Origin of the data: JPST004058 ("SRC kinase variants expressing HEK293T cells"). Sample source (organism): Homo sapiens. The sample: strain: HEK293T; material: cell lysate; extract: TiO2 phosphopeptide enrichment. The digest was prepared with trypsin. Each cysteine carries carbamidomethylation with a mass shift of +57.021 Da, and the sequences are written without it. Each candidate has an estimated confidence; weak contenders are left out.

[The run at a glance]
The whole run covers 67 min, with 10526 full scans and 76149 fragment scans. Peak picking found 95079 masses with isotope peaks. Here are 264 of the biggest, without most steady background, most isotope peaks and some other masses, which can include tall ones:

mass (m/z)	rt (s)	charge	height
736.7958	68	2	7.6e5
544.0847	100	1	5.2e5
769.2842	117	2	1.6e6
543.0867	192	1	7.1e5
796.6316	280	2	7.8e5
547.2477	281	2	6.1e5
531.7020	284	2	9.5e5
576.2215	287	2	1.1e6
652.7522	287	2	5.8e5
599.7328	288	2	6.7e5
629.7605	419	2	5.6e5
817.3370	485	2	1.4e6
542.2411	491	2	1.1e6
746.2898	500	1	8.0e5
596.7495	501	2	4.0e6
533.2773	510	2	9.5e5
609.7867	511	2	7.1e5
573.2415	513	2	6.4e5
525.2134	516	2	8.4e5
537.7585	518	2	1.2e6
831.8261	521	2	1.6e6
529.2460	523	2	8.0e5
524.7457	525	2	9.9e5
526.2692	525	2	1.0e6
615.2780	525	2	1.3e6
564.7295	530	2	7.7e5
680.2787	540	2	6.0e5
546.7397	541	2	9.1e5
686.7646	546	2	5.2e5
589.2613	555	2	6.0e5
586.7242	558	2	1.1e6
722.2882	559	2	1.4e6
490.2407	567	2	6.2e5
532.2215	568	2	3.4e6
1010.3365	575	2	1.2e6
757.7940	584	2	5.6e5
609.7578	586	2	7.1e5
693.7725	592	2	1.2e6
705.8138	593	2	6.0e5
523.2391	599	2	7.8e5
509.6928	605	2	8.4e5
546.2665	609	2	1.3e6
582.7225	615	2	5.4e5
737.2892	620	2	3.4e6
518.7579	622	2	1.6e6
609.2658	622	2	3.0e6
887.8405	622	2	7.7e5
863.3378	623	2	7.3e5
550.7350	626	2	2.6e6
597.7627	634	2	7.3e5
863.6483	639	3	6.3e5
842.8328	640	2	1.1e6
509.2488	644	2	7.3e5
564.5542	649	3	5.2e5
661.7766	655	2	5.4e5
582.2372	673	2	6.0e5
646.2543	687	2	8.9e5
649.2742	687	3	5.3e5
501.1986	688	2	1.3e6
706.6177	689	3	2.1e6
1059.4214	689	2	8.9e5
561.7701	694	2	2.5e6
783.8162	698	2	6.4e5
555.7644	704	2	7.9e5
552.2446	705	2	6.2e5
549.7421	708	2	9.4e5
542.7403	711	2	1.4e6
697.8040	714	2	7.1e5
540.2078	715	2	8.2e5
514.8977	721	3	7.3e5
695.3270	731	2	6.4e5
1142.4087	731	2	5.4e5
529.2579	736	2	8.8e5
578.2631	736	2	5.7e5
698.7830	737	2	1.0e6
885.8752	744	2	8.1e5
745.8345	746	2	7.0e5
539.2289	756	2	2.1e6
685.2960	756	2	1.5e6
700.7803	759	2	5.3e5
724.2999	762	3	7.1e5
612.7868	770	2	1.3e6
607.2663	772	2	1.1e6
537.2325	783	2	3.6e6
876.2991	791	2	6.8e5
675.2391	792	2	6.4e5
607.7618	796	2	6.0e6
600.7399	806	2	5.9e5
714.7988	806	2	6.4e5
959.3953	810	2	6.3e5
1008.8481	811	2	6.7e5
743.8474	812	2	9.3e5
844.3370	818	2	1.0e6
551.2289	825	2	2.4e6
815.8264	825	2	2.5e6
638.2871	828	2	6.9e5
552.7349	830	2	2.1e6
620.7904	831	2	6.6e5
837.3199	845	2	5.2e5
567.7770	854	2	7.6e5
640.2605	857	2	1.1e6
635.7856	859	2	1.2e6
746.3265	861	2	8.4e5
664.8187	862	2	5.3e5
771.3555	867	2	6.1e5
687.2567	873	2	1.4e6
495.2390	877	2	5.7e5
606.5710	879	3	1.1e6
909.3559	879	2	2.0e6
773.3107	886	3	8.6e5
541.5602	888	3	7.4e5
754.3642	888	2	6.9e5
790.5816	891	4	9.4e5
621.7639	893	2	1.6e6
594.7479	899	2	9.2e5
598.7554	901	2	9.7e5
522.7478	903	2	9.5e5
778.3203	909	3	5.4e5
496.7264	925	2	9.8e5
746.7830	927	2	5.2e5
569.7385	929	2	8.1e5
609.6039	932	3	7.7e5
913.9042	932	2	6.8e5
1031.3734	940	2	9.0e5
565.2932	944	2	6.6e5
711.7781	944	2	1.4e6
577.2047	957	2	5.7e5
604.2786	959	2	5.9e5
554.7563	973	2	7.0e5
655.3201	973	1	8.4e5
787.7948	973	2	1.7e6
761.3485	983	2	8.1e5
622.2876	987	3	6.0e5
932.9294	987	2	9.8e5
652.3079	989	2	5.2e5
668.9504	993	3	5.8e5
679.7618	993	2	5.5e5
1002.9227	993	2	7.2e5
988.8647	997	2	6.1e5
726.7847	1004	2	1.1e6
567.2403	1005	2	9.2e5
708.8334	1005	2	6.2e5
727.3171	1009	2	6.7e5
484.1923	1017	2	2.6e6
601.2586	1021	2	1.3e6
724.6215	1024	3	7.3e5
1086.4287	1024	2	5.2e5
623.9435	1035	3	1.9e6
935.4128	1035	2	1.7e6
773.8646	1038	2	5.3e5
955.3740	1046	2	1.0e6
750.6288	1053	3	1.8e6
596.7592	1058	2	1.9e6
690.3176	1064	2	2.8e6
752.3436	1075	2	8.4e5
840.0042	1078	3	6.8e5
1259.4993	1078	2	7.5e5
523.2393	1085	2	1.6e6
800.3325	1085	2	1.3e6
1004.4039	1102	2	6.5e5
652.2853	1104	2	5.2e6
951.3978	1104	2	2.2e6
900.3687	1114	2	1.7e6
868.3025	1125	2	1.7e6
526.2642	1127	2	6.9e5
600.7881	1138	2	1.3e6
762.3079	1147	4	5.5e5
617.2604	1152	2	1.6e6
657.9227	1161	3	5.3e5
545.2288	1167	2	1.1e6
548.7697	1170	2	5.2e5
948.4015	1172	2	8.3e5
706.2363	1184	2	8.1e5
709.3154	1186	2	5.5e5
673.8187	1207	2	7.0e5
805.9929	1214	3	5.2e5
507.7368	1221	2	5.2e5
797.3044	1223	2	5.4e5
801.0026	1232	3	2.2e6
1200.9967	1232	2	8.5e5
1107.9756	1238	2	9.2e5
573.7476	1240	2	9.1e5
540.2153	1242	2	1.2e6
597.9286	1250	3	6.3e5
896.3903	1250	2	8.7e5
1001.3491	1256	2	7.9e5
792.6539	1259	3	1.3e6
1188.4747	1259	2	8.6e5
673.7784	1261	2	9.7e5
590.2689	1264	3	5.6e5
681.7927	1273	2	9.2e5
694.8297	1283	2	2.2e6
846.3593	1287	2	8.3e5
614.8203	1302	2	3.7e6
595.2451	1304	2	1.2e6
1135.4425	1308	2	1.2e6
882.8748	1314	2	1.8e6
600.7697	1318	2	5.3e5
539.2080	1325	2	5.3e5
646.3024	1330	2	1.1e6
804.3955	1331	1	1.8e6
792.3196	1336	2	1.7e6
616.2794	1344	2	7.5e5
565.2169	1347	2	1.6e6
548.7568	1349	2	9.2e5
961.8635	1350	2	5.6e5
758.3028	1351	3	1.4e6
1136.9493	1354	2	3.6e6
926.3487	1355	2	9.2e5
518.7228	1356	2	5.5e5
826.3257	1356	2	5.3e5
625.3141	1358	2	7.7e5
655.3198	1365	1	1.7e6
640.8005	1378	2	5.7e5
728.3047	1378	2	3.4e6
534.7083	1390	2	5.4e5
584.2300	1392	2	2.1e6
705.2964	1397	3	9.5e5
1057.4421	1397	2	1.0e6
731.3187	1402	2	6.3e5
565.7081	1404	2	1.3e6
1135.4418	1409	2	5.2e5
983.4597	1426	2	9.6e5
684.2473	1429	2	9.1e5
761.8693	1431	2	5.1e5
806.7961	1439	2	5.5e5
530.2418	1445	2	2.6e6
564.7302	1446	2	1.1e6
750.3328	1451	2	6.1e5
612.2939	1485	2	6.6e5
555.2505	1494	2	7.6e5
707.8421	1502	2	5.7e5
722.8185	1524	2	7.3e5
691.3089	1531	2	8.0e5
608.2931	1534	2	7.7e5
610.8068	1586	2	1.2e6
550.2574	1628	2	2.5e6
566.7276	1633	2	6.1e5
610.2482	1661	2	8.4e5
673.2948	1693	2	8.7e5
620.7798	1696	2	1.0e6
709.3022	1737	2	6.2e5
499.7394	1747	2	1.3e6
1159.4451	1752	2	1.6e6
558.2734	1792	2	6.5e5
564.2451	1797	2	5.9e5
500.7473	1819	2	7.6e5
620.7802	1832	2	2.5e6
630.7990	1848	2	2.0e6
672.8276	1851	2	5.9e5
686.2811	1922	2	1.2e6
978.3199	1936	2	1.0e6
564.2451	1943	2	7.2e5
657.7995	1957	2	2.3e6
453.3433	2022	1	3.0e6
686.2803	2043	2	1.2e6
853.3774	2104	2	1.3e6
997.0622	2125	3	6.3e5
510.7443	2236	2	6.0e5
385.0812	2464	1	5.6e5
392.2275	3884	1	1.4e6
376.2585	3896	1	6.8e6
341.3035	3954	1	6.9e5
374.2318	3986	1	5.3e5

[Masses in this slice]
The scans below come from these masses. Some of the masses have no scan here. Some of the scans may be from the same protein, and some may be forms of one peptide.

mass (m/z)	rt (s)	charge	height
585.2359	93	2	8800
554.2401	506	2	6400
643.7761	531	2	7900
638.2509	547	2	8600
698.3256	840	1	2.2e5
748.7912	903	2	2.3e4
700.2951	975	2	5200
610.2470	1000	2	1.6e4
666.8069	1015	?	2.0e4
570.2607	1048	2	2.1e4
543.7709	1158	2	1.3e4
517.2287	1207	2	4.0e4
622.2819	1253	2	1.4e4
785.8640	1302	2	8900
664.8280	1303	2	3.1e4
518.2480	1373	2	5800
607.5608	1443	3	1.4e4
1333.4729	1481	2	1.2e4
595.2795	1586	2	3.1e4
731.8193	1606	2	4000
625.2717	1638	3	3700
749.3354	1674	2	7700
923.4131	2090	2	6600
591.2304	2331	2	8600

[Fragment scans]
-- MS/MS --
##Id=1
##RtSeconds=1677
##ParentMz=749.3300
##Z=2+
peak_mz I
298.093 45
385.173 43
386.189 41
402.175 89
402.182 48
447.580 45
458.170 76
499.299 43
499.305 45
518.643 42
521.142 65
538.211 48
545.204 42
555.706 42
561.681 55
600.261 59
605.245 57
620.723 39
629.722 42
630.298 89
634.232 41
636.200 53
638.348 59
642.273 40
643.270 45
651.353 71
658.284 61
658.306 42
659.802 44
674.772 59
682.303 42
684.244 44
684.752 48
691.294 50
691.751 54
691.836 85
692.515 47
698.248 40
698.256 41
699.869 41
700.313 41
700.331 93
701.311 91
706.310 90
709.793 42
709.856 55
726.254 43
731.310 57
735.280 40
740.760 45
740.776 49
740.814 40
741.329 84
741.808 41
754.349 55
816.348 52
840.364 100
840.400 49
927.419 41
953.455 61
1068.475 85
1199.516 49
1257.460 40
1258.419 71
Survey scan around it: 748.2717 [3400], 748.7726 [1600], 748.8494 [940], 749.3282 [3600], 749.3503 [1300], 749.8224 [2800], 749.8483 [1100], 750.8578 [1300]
Proposed peptide: SPNMDISSS(ph)PNIR
Confidence: uncertain, 60%
Alternative assignments: SPNMDISS(ph)SPNIR (outside chance, 20%); SPNMDIS(ph)SSPNIR (outside chance, 10%)
Source protein: Bromodomain and WD repeat-containing protein 3 (BRWD3, Q6RI45)
Explained peaks for the first candidate: 840.364: y7; 700.331: prec-H3PO4^2; 1068.475: y9; 658.284: b6; 953.455: y8; 600.261: y10^2; 1199.516: y10; 499.299: y4; 545.204: b5; 740.814: prec-NH3^2

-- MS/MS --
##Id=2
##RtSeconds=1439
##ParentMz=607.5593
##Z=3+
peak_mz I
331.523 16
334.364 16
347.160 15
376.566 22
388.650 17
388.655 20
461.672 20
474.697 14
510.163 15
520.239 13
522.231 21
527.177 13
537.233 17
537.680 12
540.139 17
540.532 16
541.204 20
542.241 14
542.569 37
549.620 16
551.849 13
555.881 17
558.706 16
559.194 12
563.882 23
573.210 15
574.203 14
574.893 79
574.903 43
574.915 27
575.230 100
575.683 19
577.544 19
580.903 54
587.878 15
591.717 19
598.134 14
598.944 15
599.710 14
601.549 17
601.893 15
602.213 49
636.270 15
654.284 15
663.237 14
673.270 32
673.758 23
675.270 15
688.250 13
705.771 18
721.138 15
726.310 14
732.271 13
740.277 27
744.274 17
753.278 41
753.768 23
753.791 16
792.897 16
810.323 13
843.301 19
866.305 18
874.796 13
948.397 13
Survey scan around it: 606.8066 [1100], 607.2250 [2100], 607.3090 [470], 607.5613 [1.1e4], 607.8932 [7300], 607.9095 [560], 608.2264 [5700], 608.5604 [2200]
Proposed peptide: SRS(ph)PMHY(ph)MY(ph)RPR
Confidence: outside chance, 30%
Source protein: Zinc finger protein 638 (ZNF638, Q14966), if the peptide is right
Explained peaks: 575.230: prec-H3PO4^3 M+1; 574.893: prec-H3PO4^3; 740.277: y10-H3PO4^2; 591.717: y7^2; 575.683: b8^2; 705.771: y9^2; 388.650: b6^2; 601.549: prec-H2O^3; 510.163: b7^2; 654.284: y4-NH3

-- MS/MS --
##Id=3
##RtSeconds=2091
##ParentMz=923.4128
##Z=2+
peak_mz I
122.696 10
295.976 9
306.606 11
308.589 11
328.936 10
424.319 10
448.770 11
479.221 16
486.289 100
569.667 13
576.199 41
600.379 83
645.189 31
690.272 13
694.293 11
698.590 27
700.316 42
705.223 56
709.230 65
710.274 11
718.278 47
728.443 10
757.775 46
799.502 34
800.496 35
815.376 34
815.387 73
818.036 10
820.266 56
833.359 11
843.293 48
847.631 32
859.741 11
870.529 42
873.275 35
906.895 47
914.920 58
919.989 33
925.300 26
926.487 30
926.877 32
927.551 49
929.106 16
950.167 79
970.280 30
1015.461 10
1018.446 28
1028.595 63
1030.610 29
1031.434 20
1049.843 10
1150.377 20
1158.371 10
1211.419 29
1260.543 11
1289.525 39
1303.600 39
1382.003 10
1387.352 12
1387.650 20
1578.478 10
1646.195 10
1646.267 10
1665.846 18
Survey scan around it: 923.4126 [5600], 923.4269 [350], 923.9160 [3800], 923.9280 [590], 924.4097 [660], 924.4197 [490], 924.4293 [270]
Proposed peptide: SEGGEDY(ph)TGATVIEPLK
Confidence: favoured, 80%
Alternative assignments: S(ph)EGGEDYTGATVIEPLK (outside chance, 10%)
Source protein: DNA polymerase delta catalytic subunit (POLD1, P28340)
Explained peaks for the first candidate: 486.289: y4; 1028.595: y10; 927.551: y9; 870.529: y8; 799.502: y7; 815.376: y15^2

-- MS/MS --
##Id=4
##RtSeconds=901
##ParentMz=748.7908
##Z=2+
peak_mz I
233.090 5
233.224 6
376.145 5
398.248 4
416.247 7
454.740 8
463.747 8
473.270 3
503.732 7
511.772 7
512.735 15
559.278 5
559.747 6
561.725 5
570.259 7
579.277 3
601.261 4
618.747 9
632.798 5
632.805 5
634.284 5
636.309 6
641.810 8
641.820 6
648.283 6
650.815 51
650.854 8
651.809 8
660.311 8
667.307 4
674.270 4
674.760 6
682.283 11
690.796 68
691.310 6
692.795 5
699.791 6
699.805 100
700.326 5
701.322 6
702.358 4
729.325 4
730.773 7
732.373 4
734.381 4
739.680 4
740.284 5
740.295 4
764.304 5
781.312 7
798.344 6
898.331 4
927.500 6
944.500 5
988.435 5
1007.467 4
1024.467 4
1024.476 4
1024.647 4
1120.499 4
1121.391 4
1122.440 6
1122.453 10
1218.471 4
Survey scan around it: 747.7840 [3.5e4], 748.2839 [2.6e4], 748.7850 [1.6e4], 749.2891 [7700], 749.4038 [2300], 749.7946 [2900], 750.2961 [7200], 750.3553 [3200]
Proposed peptide: MENPKES(ph)SSS(ph)LK
Confidence: uncertain, 40%
Alternative assignments: MENPKES(ph)SS(ph)SLK (outside chance, 35%); MENPKES(ph)S(ph)SSLK (outside chance, 15%)
Source protein: General transcription factor 3C polypeptide 1 (GTF3C1, Q12789)
Explained peaks for the first candidate: 699.805: prec-H3PO4^2; 512.735: y9-H3PO4^2; 1122.453: y9; 618.747: y10^2; 416.247: y4-H3PO4; 798.344: b7-H3PO4; 674.760: y11-NH3^2; 561.725: y9^2; 740.284: prec-NH3^2; 634.284: y11-H3PO4^2; 674.270: y11-H2O^2; 729.325: b6; 1024.467: y9-H3PO4; 601.261: y5; 1218.471: y10-H2O

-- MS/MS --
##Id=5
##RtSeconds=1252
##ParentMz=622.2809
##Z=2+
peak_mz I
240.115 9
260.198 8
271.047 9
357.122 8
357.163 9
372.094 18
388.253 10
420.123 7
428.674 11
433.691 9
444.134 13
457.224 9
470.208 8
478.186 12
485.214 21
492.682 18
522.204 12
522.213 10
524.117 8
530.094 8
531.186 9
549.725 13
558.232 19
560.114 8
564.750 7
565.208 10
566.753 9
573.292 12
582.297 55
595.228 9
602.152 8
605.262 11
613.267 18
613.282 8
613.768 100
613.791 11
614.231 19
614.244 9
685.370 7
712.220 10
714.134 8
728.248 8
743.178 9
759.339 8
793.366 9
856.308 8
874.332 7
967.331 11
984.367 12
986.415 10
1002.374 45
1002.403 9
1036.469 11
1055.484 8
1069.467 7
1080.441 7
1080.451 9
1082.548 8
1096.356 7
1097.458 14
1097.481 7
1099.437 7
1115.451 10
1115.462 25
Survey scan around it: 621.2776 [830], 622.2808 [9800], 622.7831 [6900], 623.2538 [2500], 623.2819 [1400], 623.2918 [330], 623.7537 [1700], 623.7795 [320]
Proposed peptide: KLY(ph)Y(ph)QQLK
Confidence: secure, 99%
Source protein: Ubiquitin carboxyl-terminal hydrolase 7 (USP7, Q93009)
Explained peaks: 613.768: prec-NH3^2; 1002.374: y6; 1115.462: y7; 485.214: b3; 558.232: y7^2; 372.094: internal Y(ph)Q; 492.682: b6^2; 1097.458: b7; 549.725: y7-NH3^2; 573.292: prec-H3PO4^2; 984.367: b6; 967.331: b6-NH3; 388.253: y3; 457.224: a3; 856.308: b5; 357.122: internal LY(ph); 260.198: y2; 759.339: y5; 728.248: b4; 613.282: prec-H2O^2; 1080.441: b7-NH3

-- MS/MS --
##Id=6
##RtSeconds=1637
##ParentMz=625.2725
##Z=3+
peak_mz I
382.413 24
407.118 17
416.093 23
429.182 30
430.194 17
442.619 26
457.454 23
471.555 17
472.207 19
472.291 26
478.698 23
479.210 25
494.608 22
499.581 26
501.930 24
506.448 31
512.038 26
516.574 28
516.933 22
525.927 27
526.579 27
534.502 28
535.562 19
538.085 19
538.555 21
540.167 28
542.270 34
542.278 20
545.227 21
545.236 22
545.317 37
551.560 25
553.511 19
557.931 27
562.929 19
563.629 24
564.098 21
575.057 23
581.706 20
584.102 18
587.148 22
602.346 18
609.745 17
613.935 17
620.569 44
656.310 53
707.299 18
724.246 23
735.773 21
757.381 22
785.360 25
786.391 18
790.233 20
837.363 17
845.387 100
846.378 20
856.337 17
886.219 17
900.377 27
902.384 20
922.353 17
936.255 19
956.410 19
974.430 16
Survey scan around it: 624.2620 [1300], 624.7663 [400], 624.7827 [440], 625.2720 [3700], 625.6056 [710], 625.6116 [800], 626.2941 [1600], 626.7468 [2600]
Proposed peptide: HQYINEDEY(ph)EVNLK
Confidence: secure, 99%
Source protein: Ubiquitin carboxyl-terminal hydrolase 7 (USP7, Q93009)
Explained peaks: 845.387: y6; 656.310: b5; 542.270: b4; 429.182: b3; 900.377: b7; 785.360: b6; 478.698: y7-H2O^2; 545.227: y8^2; 956.410: y7-H2O; 602.346: y5; 609.745: y9^2; 974.430: y7

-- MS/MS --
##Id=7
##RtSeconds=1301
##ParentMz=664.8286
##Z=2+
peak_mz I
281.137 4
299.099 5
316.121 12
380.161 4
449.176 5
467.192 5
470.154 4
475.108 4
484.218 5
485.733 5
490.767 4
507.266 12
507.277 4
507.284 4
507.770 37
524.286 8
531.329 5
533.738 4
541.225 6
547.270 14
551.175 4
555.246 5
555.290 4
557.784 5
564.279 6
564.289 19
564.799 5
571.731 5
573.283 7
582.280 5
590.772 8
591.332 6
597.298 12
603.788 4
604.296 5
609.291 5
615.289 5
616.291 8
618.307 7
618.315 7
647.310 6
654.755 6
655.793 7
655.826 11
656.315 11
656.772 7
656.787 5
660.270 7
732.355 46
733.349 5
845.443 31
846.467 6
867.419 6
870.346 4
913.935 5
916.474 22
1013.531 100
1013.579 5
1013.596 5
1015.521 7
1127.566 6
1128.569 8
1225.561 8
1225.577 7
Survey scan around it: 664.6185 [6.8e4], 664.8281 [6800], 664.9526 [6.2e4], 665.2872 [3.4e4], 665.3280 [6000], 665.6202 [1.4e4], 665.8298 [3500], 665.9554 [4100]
Proposed peptide: NSNPALNDNLEK
Confidence: secure, 99%
Source protein: Chloride intracellular channel protein 1 (CLIC1, O00299)
Explained peaks: 1013.531: y9; 732.355: y6; 845.443: y7; 916.474: y8; 564.289: y10^2; 316.121: b3; 507.266: y9^2; 597.298: b6; 655.826: prec-H2O^2; 656.315: prec-NH3^2; 1128.569: y10 M+1; 618.307: y5; 1127.566: y10; 467.192: b5-NH3; 484.218: b5; 299.099: b3-NH3; 555.290: y10-H2O^2

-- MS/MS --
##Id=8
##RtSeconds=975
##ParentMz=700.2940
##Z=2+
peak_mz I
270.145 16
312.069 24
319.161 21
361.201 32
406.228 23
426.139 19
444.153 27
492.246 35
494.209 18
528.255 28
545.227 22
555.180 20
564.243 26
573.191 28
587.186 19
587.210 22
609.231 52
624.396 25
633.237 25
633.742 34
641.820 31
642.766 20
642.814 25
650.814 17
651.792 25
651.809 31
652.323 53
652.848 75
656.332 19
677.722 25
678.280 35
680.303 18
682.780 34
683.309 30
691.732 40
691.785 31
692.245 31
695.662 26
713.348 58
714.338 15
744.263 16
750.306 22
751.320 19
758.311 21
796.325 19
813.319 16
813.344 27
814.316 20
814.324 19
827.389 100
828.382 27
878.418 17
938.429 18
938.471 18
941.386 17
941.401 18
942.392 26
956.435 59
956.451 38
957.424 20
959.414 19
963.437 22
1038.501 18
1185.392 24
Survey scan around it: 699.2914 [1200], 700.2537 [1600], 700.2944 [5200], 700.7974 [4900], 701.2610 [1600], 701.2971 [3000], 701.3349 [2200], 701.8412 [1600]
Proposed peptide: Y(ph)TVENGYSTSAK
Confidence: probable, 95%
Source protein: DNA polymerase delta catalytic subunit (POLD1, P28340)
Explained peaks: 827.389: y8; 956.435: y9; 713.348: y7; 691.785: prec-NH3^2; 528.255: y10^2; 573.191: b4; 444.153: b3; 406.228: y4; 555.180: b4-H2O; 656.332: y6; 426.139: b3-H2O; 938.429: y9-H2O; 744.263: b6

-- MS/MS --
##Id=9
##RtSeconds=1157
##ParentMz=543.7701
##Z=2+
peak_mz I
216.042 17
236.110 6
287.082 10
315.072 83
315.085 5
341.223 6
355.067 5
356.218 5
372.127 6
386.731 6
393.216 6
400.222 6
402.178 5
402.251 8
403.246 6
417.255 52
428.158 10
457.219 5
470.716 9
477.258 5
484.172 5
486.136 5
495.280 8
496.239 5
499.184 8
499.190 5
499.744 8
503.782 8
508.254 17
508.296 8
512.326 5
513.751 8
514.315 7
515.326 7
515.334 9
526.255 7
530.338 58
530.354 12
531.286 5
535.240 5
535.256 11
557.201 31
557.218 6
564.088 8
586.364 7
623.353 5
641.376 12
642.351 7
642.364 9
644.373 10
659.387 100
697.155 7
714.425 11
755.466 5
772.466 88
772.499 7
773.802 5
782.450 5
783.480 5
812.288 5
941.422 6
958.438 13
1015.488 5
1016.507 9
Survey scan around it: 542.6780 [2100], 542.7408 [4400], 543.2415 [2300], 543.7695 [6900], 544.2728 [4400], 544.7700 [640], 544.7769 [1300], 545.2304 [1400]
Proposed peptide: AY(ph)IEINRK
Confidence: secure, 99%
Source protein: Zinc finger protein 638 (ZNF638, Q14966)
Explained peaks: 659.387: y5; 772.466: y6; 315.072: b2; 530.338: y4; 417.255: y3; 557.201: b4; 216.042: imm Y(ph); 508.254: y7^2; 641.376: y5-H2O; 535.256: prec-NH3^2; 287.082: a2; 428.158: b3; 470.716: b7^2; 499.744: y7-NH3^2; 642.351: y5-NH3; 400.222: y3-NH3; 386.731: y6^2; 1015.488: y7; 356.218: internal IEI; 512.326: y4-H2O

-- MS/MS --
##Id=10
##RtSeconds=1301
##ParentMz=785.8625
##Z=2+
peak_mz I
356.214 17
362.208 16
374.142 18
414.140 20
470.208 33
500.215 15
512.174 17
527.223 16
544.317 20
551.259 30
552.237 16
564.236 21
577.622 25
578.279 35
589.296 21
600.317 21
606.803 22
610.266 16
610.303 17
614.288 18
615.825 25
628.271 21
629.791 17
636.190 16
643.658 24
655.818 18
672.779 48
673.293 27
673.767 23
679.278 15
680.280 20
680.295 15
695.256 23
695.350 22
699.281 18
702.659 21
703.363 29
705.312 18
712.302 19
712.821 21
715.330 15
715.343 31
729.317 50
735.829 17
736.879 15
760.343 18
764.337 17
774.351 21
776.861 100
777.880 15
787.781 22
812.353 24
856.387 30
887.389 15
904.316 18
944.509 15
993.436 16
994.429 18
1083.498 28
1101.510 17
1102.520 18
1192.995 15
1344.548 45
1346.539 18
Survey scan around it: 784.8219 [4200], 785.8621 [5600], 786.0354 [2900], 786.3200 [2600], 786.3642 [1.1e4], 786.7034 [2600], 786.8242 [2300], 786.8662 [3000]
Proposed peptide: LLY(ph)GTEVHTDTNK
Confidence: secure, 99%
Source protein: Chloride intracellular channel protein 1 (CLIC1, O00299)
Explained peaks: 776.861: prec-H2O^2; 729.317: y12^2; 672.779: y11^2; 1344.548: y11; 578.279: y5; 470.208: b3; 715.343: y6; 551.259: y10^2; 856.387: b7; 1083.498: y10-H2O; 628.271: b5; 712.821: b12^2; 414.140: internal LY(ph)G; 1102.520: y10 M+1; 1101.510: y10; 610.266: b5-H2O; 993.436: b8; 362.208: y3; 527.223: b4; 736.879: prec-H3PO4^2

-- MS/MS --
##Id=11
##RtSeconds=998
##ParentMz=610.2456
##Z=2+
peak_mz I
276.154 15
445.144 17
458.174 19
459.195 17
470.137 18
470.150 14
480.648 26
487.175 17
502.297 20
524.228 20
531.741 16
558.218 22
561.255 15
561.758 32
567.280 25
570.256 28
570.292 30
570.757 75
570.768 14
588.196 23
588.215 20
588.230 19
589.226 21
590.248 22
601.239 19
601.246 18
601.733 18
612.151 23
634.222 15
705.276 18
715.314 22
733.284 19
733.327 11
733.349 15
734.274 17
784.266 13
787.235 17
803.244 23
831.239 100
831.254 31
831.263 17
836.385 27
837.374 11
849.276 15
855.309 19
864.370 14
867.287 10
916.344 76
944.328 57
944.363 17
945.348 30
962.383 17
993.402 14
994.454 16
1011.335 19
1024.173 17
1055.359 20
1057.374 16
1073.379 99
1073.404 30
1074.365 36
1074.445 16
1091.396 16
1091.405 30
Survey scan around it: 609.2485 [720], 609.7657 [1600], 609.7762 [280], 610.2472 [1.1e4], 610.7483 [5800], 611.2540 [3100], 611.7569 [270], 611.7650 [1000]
Proposed peptide: SRY(ph)TY(ph)LEK
Confidence: probable, 95%
Source protein: Ubiquitin carboxyl-terminal hydrolase 7 (USP7, Q93009)
Explained peaks: 1073.379: b7; 916.344: a6; 944.328: b6; 831.254: b5; 558.218: y7-NH3^2; 715.314: y5-H2O; 588.215: b4; 1055.359: b7-H2O; 458.174: internal TY(ph)L; 601.239: prec-H2O^2; 601.733: prec-NH3^2; 487.175: b3; 276.154: y2; 561.255: prec-H3PO4^2; 470.150: b3-NH3; 733.327: y5

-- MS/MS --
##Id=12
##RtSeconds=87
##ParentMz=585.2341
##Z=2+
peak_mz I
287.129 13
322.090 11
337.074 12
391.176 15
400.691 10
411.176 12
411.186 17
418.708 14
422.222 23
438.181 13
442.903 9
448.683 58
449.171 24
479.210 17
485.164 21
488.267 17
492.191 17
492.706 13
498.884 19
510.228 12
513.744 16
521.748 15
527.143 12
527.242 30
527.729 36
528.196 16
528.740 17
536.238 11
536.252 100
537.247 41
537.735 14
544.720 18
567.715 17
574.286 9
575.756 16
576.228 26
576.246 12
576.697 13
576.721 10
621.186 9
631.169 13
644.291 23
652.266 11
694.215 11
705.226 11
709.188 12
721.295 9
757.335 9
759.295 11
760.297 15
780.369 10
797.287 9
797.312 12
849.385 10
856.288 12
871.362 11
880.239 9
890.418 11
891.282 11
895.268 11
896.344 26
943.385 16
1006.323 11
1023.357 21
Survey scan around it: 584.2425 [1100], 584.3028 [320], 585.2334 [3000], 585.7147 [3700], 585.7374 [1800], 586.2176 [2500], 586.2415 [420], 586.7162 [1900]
Proposed peptide: WSHSDS(ph)DKK
Confidence: favoured, 70%
Alternative assignments: WSHS(ph)DSDKK (outside chance, 25%)
Source protein: Corepressor interacting with RBPJ 1 (CIR1, Q86X95)
Explained peaks for the first candidate: 536.252: prec-H3PO4^2; 448.683: y7^2; 576.228: prec-H2O^2; 896.344: y7; 1023.357: b8; 492.191: y8^2; 411.176: b3; 759.295: y6; 895.268: b7; 1006.323: b8-NH3; 576.721: prec-NH3^2; 797.287: b7-H3PO4; 574.286: y5-H3PO4

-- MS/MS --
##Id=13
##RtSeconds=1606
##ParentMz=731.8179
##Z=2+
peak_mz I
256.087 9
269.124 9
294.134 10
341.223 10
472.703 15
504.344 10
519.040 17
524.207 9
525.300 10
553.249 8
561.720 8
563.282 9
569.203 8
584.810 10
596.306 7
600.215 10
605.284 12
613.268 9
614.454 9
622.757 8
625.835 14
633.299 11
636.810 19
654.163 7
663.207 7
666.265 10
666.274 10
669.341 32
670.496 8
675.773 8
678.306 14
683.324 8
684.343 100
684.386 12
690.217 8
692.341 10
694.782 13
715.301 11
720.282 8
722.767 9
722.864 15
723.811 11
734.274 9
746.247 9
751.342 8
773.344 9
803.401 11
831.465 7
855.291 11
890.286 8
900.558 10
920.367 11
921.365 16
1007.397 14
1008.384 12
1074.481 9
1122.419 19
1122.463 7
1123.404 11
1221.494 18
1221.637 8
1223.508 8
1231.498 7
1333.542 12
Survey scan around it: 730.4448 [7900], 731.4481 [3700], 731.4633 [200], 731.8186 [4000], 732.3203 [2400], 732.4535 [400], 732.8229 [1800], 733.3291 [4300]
Proposed peptide: LQVDSAEY(ph)GCLK
Confidence: probable, 90%
Source protein: Nuclear receptor subfamily 2 group F member 6 (NR2F6, P10588)
Explained peaks: 1122.419: y9; 1221.494: y10; 1007.397: y8; 920.367: y7; 341.223: b3; 666.274: y11-H2O^2; 720.282: y5; 561.720: y9^2; 596.306: b6-H2O

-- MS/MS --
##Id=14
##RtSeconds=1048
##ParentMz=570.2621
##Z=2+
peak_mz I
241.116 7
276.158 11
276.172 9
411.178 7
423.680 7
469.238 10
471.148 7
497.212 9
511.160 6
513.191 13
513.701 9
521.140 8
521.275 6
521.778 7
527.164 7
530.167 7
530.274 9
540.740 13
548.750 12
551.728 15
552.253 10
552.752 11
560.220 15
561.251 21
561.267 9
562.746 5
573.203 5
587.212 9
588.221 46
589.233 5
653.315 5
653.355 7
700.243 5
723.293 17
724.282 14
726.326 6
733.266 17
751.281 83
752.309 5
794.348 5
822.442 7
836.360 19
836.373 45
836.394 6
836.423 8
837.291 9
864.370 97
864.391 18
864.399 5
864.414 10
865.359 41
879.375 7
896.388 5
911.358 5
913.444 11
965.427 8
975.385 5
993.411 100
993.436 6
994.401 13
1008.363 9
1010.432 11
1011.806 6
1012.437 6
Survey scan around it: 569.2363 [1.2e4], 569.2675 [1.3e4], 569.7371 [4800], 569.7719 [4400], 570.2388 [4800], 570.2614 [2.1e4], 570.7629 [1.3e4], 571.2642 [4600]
Against scan 11, this peptide measures about 79.97 Da lighter. Recurring here: scan 11's b4 and y2. Shifted by that mass: that scan's b5 to 751.281, b6 to 864.370, b7 to 993.411, y5 to 653.355.
Proposed peptide: SRY(ph)TYLEK
Confidence: secure, 99%
Source protein: Ubiquitin carboxyl-terminal hydrolase 7 (USP7, Q93009)
Explained peaks: 993.411: b7; 864.370: b6; 751.281: b5; 588.221: b4; 836.373: a6; 561.251: prec-H2O^2; 733.266: b5-H2O; 723.293: a5; 276.158: y2; 497.212: b7^2; 653.355: y5; 423.680: b6-H2O^2; 521.275: prec-H3PO4^2; 896.388: y6

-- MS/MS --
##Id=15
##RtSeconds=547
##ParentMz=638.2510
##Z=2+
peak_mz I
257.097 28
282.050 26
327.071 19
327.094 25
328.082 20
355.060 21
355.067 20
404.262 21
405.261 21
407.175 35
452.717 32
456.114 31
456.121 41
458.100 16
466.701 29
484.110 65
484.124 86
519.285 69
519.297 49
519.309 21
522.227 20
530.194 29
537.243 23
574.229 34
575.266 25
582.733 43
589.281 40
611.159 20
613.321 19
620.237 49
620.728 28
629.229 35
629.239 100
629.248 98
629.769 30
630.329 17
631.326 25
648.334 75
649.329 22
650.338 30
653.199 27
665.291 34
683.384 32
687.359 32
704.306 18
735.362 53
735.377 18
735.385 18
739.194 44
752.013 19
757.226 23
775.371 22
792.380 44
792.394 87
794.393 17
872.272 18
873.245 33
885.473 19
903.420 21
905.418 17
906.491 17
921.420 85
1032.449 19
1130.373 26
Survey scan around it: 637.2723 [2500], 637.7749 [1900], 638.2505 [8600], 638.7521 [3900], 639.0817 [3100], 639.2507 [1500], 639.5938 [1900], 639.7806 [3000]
Proposed peptide: unassigned

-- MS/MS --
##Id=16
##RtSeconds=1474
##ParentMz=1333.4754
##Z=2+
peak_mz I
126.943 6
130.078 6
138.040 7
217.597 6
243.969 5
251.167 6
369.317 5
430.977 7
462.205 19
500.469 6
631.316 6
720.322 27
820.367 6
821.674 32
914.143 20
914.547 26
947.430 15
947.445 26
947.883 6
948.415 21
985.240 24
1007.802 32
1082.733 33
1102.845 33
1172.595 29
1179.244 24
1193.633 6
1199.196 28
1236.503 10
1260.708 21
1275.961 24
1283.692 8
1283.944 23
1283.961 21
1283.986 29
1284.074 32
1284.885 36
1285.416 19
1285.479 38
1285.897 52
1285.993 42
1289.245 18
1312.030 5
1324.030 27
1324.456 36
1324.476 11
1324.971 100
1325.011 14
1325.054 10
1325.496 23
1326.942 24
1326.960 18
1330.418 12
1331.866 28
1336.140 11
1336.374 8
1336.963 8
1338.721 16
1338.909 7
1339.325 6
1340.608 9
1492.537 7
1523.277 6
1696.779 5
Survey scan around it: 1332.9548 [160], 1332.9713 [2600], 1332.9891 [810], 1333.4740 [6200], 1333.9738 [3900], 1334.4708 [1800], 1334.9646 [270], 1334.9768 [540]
Proposed peptide: no reliable match

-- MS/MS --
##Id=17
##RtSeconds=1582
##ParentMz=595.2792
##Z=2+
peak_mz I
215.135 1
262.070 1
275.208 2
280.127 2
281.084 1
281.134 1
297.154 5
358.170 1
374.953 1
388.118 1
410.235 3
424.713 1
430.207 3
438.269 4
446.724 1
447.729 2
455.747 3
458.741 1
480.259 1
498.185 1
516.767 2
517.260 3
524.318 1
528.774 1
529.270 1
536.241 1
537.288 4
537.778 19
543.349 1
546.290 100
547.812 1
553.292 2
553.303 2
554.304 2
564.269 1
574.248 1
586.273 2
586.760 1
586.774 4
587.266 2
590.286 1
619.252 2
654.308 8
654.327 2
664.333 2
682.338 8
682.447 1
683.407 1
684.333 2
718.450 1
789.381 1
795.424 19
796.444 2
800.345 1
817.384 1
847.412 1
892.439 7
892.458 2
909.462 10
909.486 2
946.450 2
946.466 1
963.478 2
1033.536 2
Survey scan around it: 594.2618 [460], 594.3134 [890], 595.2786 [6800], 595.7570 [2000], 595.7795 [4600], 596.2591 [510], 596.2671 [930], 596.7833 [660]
Proposed peptide: S(ph)LNLEDYKK
Confidence: secure, 99%
Source protein: RNA polymerase-associated protein RTF1 homolog (RTF1, Q92541)
Explained peaks: 546.290: prec-H3PO4^2; 795.424: y6; 909.462: y7; 682.338: y5; 654.308: b6-H3PO4; 892.439: y7-NH3; 297.154: b3-H3PO4; 438.269: y3; 410.235: b4-H3PO4; 586.273: prec-H2O^2; 619.252: b5-H2O; 275.208: y2; 553.303: y4; 664.333: y5-H2O; 281.084: b2; 446.724: y7-NH3^2; 586.760: prec-NH3^2; 817.384: b7-H3PO4

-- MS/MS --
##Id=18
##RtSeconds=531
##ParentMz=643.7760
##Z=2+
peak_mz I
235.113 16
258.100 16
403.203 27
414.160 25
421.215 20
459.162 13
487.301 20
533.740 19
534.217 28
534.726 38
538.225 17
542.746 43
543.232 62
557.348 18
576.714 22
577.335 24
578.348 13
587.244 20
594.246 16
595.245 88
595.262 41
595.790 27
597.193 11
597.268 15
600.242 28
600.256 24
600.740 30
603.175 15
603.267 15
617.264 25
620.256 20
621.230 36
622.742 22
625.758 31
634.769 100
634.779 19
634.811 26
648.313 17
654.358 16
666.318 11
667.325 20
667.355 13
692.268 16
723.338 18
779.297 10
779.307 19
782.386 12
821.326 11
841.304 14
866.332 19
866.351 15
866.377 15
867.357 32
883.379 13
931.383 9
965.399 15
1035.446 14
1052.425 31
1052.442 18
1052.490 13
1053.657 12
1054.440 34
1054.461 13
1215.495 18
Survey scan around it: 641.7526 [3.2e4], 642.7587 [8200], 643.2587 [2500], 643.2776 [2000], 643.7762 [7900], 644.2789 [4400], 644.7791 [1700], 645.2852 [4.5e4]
Proposed peptide: PHSVSSAGSSY(ph)K
Confidence: secure, 99%
Source protein: Ubinuclein-1 (UBN1, Q9NPG3)
Explained peaks: 634.769: prec-H2O^2; 595.245: y11^2; 621.230: y5; 1052.425: y10; 403.203: b4-H2O; 421.215: b4; 866.332: y8; 723.338: b8; 648.313: b7-H2O; 692.268: y6; 965.399: y9; 459.162: y3-H2O; 666.318: b7; 779.297: y7

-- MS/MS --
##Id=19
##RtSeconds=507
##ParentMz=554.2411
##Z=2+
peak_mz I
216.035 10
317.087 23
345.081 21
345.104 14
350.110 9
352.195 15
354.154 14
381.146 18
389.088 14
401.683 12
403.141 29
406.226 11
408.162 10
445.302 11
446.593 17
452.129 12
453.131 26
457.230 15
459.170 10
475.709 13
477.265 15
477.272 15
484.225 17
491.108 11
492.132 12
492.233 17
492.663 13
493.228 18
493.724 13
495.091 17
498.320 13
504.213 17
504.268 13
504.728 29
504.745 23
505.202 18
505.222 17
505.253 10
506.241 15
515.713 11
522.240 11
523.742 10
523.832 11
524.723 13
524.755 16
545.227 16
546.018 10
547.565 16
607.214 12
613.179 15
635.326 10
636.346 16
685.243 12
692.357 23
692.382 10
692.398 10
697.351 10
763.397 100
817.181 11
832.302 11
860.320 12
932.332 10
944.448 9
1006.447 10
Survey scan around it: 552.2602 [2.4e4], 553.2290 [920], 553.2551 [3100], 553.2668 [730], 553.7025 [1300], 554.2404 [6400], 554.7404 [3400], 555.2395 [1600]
Proposed peptide: TY(ph)AGGTASATK
Confidence: secure, 98%
Source protein: Isoform 5 of Calpastatin (CAST, P20810-5)
Explained peaks: 763.397: y9; 317.087: a2; 692.357: y8; 345.081: b2; 545.227: prec-H2O^2; 477.265: y5; 860.320: b9; 406.226: y4; 505.253: prec-H3PO4^2; 635.326: y7

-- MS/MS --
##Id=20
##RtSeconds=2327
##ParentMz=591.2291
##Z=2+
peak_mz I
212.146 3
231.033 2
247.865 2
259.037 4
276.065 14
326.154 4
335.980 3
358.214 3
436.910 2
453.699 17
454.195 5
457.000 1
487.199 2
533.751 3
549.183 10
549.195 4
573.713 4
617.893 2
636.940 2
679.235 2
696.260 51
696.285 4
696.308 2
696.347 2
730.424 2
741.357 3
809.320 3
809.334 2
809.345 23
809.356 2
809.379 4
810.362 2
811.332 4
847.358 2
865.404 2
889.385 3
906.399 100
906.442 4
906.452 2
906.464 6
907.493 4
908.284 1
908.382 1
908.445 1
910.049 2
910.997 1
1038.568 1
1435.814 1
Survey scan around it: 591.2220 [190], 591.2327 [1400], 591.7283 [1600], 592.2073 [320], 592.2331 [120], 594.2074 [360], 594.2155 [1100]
Proposed peptide: DCPIFY(ph)MR
Confidence: secure, 99%
Source protein: DNA polymerase delta catalytic subunit (POLD1, P28340)
Explained peaks: 906.399: y6; 696.260: y4; 809.345: y5; 453.699: y6^2; 276.065: b2; 549.195: y3; 358.214: internal PIF; 889.385: y6-NH3; 679.235: y4-NH3

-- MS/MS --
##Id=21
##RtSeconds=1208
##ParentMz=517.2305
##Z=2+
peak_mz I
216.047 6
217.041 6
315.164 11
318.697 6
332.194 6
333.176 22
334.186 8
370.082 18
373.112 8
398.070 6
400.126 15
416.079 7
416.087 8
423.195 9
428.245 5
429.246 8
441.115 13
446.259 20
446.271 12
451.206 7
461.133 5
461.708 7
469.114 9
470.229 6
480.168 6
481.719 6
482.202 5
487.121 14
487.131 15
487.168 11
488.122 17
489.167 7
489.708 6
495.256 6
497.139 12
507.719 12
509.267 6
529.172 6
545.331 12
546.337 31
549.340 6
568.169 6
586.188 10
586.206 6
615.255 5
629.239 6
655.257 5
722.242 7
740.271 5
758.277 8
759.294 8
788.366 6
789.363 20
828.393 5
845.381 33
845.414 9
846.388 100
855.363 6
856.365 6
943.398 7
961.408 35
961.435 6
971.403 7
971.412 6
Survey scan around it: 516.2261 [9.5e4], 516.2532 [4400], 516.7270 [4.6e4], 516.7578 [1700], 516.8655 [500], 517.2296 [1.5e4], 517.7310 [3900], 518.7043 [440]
Proposed peptide: ADGY(ph)VLEGK selected as M+2
Confidence: secure, 99%
Source protein: Small ribosomal subunit protein eS8 (RPS8, P62241)
Explained peaks: 846.388: y7 M+1; 845.381: y7; 546.337: y5 M+1; 333.176: y3; 446.259: y4; 789.363: y6 M+1; 400.126: internal GY(ph)V; 487.121: b4; 507.719: prec-NH3^2; 545.331: y5; 315.164: y3-H2O; 586.188: b5; 423.195: y7^2; 469.114: b4-H2O; 416.087: internal DGY(ph); 788.366: y6; 568.169: b5-H2O; 428.245: y4-H2O

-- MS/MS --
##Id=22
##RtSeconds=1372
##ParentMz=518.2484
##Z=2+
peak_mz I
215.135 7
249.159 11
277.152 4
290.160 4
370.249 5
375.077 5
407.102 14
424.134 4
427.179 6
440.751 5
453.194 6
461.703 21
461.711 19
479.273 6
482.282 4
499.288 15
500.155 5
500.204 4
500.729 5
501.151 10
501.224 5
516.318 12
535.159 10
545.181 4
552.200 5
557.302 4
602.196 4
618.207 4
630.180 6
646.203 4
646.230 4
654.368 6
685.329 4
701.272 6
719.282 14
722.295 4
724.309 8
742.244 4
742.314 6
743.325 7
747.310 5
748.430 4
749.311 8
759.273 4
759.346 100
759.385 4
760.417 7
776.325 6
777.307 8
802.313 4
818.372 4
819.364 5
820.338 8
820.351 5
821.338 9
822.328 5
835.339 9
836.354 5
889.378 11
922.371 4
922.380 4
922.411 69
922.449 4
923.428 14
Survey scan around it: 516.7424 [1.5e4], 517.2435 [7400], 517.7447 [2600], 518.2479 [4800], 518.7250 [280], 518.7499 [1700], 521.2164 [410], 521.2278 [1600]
Compared with scan 5, this peptide measures about 208.07 Da lighter. Recurring here: scan 5's y5. Shifted by that mass: that scan's b3 to 277.152 (b2 here), b7 to 889.378 (b6 here).
Proposed peptide: LYY(ph)QQLK
Confidence: probable, 90%
Source protein: Ubiquitin carboxyl-terminal hydrolase 7 (USP7, Q93009)
Explained peaks: 759.346: y5; 922.411: y6; 461.711: y6^2; 499.288: y4-NH3; 407.102: internal YY(ph); 516.318: y4; 889.378: b6; 249.159: a2; 535.159: internal YY(ph)Q; 742.314: y5-NH3; 453.194: y6-NH3^2; 500.155: internal Y(ph)QQ; 370.249: y3-H2O; 277.152: b2; 759.273: b5-NH3

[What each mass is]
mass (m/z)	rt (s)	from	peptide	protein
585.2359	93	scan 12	WSHSDS(ph)DKK (site uncertain)	CIR1
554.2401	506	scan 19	TY(ph)AGGTASATK	CAST
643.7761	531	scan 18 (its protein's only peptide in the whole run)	PHSVSSAGSSY(ph)K	UBN1 (rests on one peptide)
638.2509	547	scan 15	unknown	-
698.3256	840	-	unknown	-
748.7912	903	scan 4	MENPKES(ph)SSS(ph)LK (site uncertain)	GTF3C1
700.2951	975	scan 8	Y(ph)TVENGYSTSAK	POLD1
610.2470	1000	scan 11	SRY(ph)TY(ph)LEK	USP7
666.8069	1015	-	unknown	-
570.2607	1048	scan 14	SRY(ph)TYLEK	USP7
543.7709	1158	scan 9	AY(ph)IEINRK	ZNF638
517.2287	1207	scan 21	ADGY(ph)VLEGK selected as M+2	RPS8
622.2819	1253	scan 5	KLY(ph)Y(ph)QQLK	USP7
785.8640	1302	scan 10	LLY(ph)GTEVHTDTNK	CLIC1
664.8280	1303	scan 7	NSNPALNDNLEK	CLIC1
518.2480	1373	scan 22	LYY(ph)QQLK	USP7
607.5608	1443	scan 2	SRS(ph)PMHY(ph)MY(ph)RPR (only a guess)	ZNF638, if the peptide is right
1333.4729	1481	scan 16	unknown	-
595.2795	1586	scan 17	S(ph)LNLEDYKK	RTF1
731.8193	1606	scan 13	LQVDSAEY(ph)GCLK	NR2F6
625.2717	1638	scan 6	HQYINEDEY(ph)EVNLK	USP7
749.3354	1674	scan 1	SPNMDISSS(ph)PNIR (site uncertain)	BRWD3
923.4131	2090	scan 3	SEGGEDY(ph)TGATVIEPLK (site uncertain)	POLD1
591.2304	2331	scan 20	DCPIFY(ph)MR	POLD1

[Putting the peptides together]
- Scans 3, 8 and 20: 3 peptides of DNA polymerase delta catalytic subunit (POLD1, P28340). These scans cover residues 575-591, 739-750 and 1075-1082 of its 1107 residues.
- Scans 5, 6, 11, 14 and 22: 4 peptides of Ubiquitin carboxyl-terminal hydrolase 7 (USP7, Q93009). These scans cover residues 875-882, 1048-1061 and 1089-1096 of its 1102 residues.
- Scans 7 and 10: 2 peptides of Chloride intracellular channel protein 1 (CLIC1, O00299). These scans cover residues 67-79 and 120-131 of its 241 residues.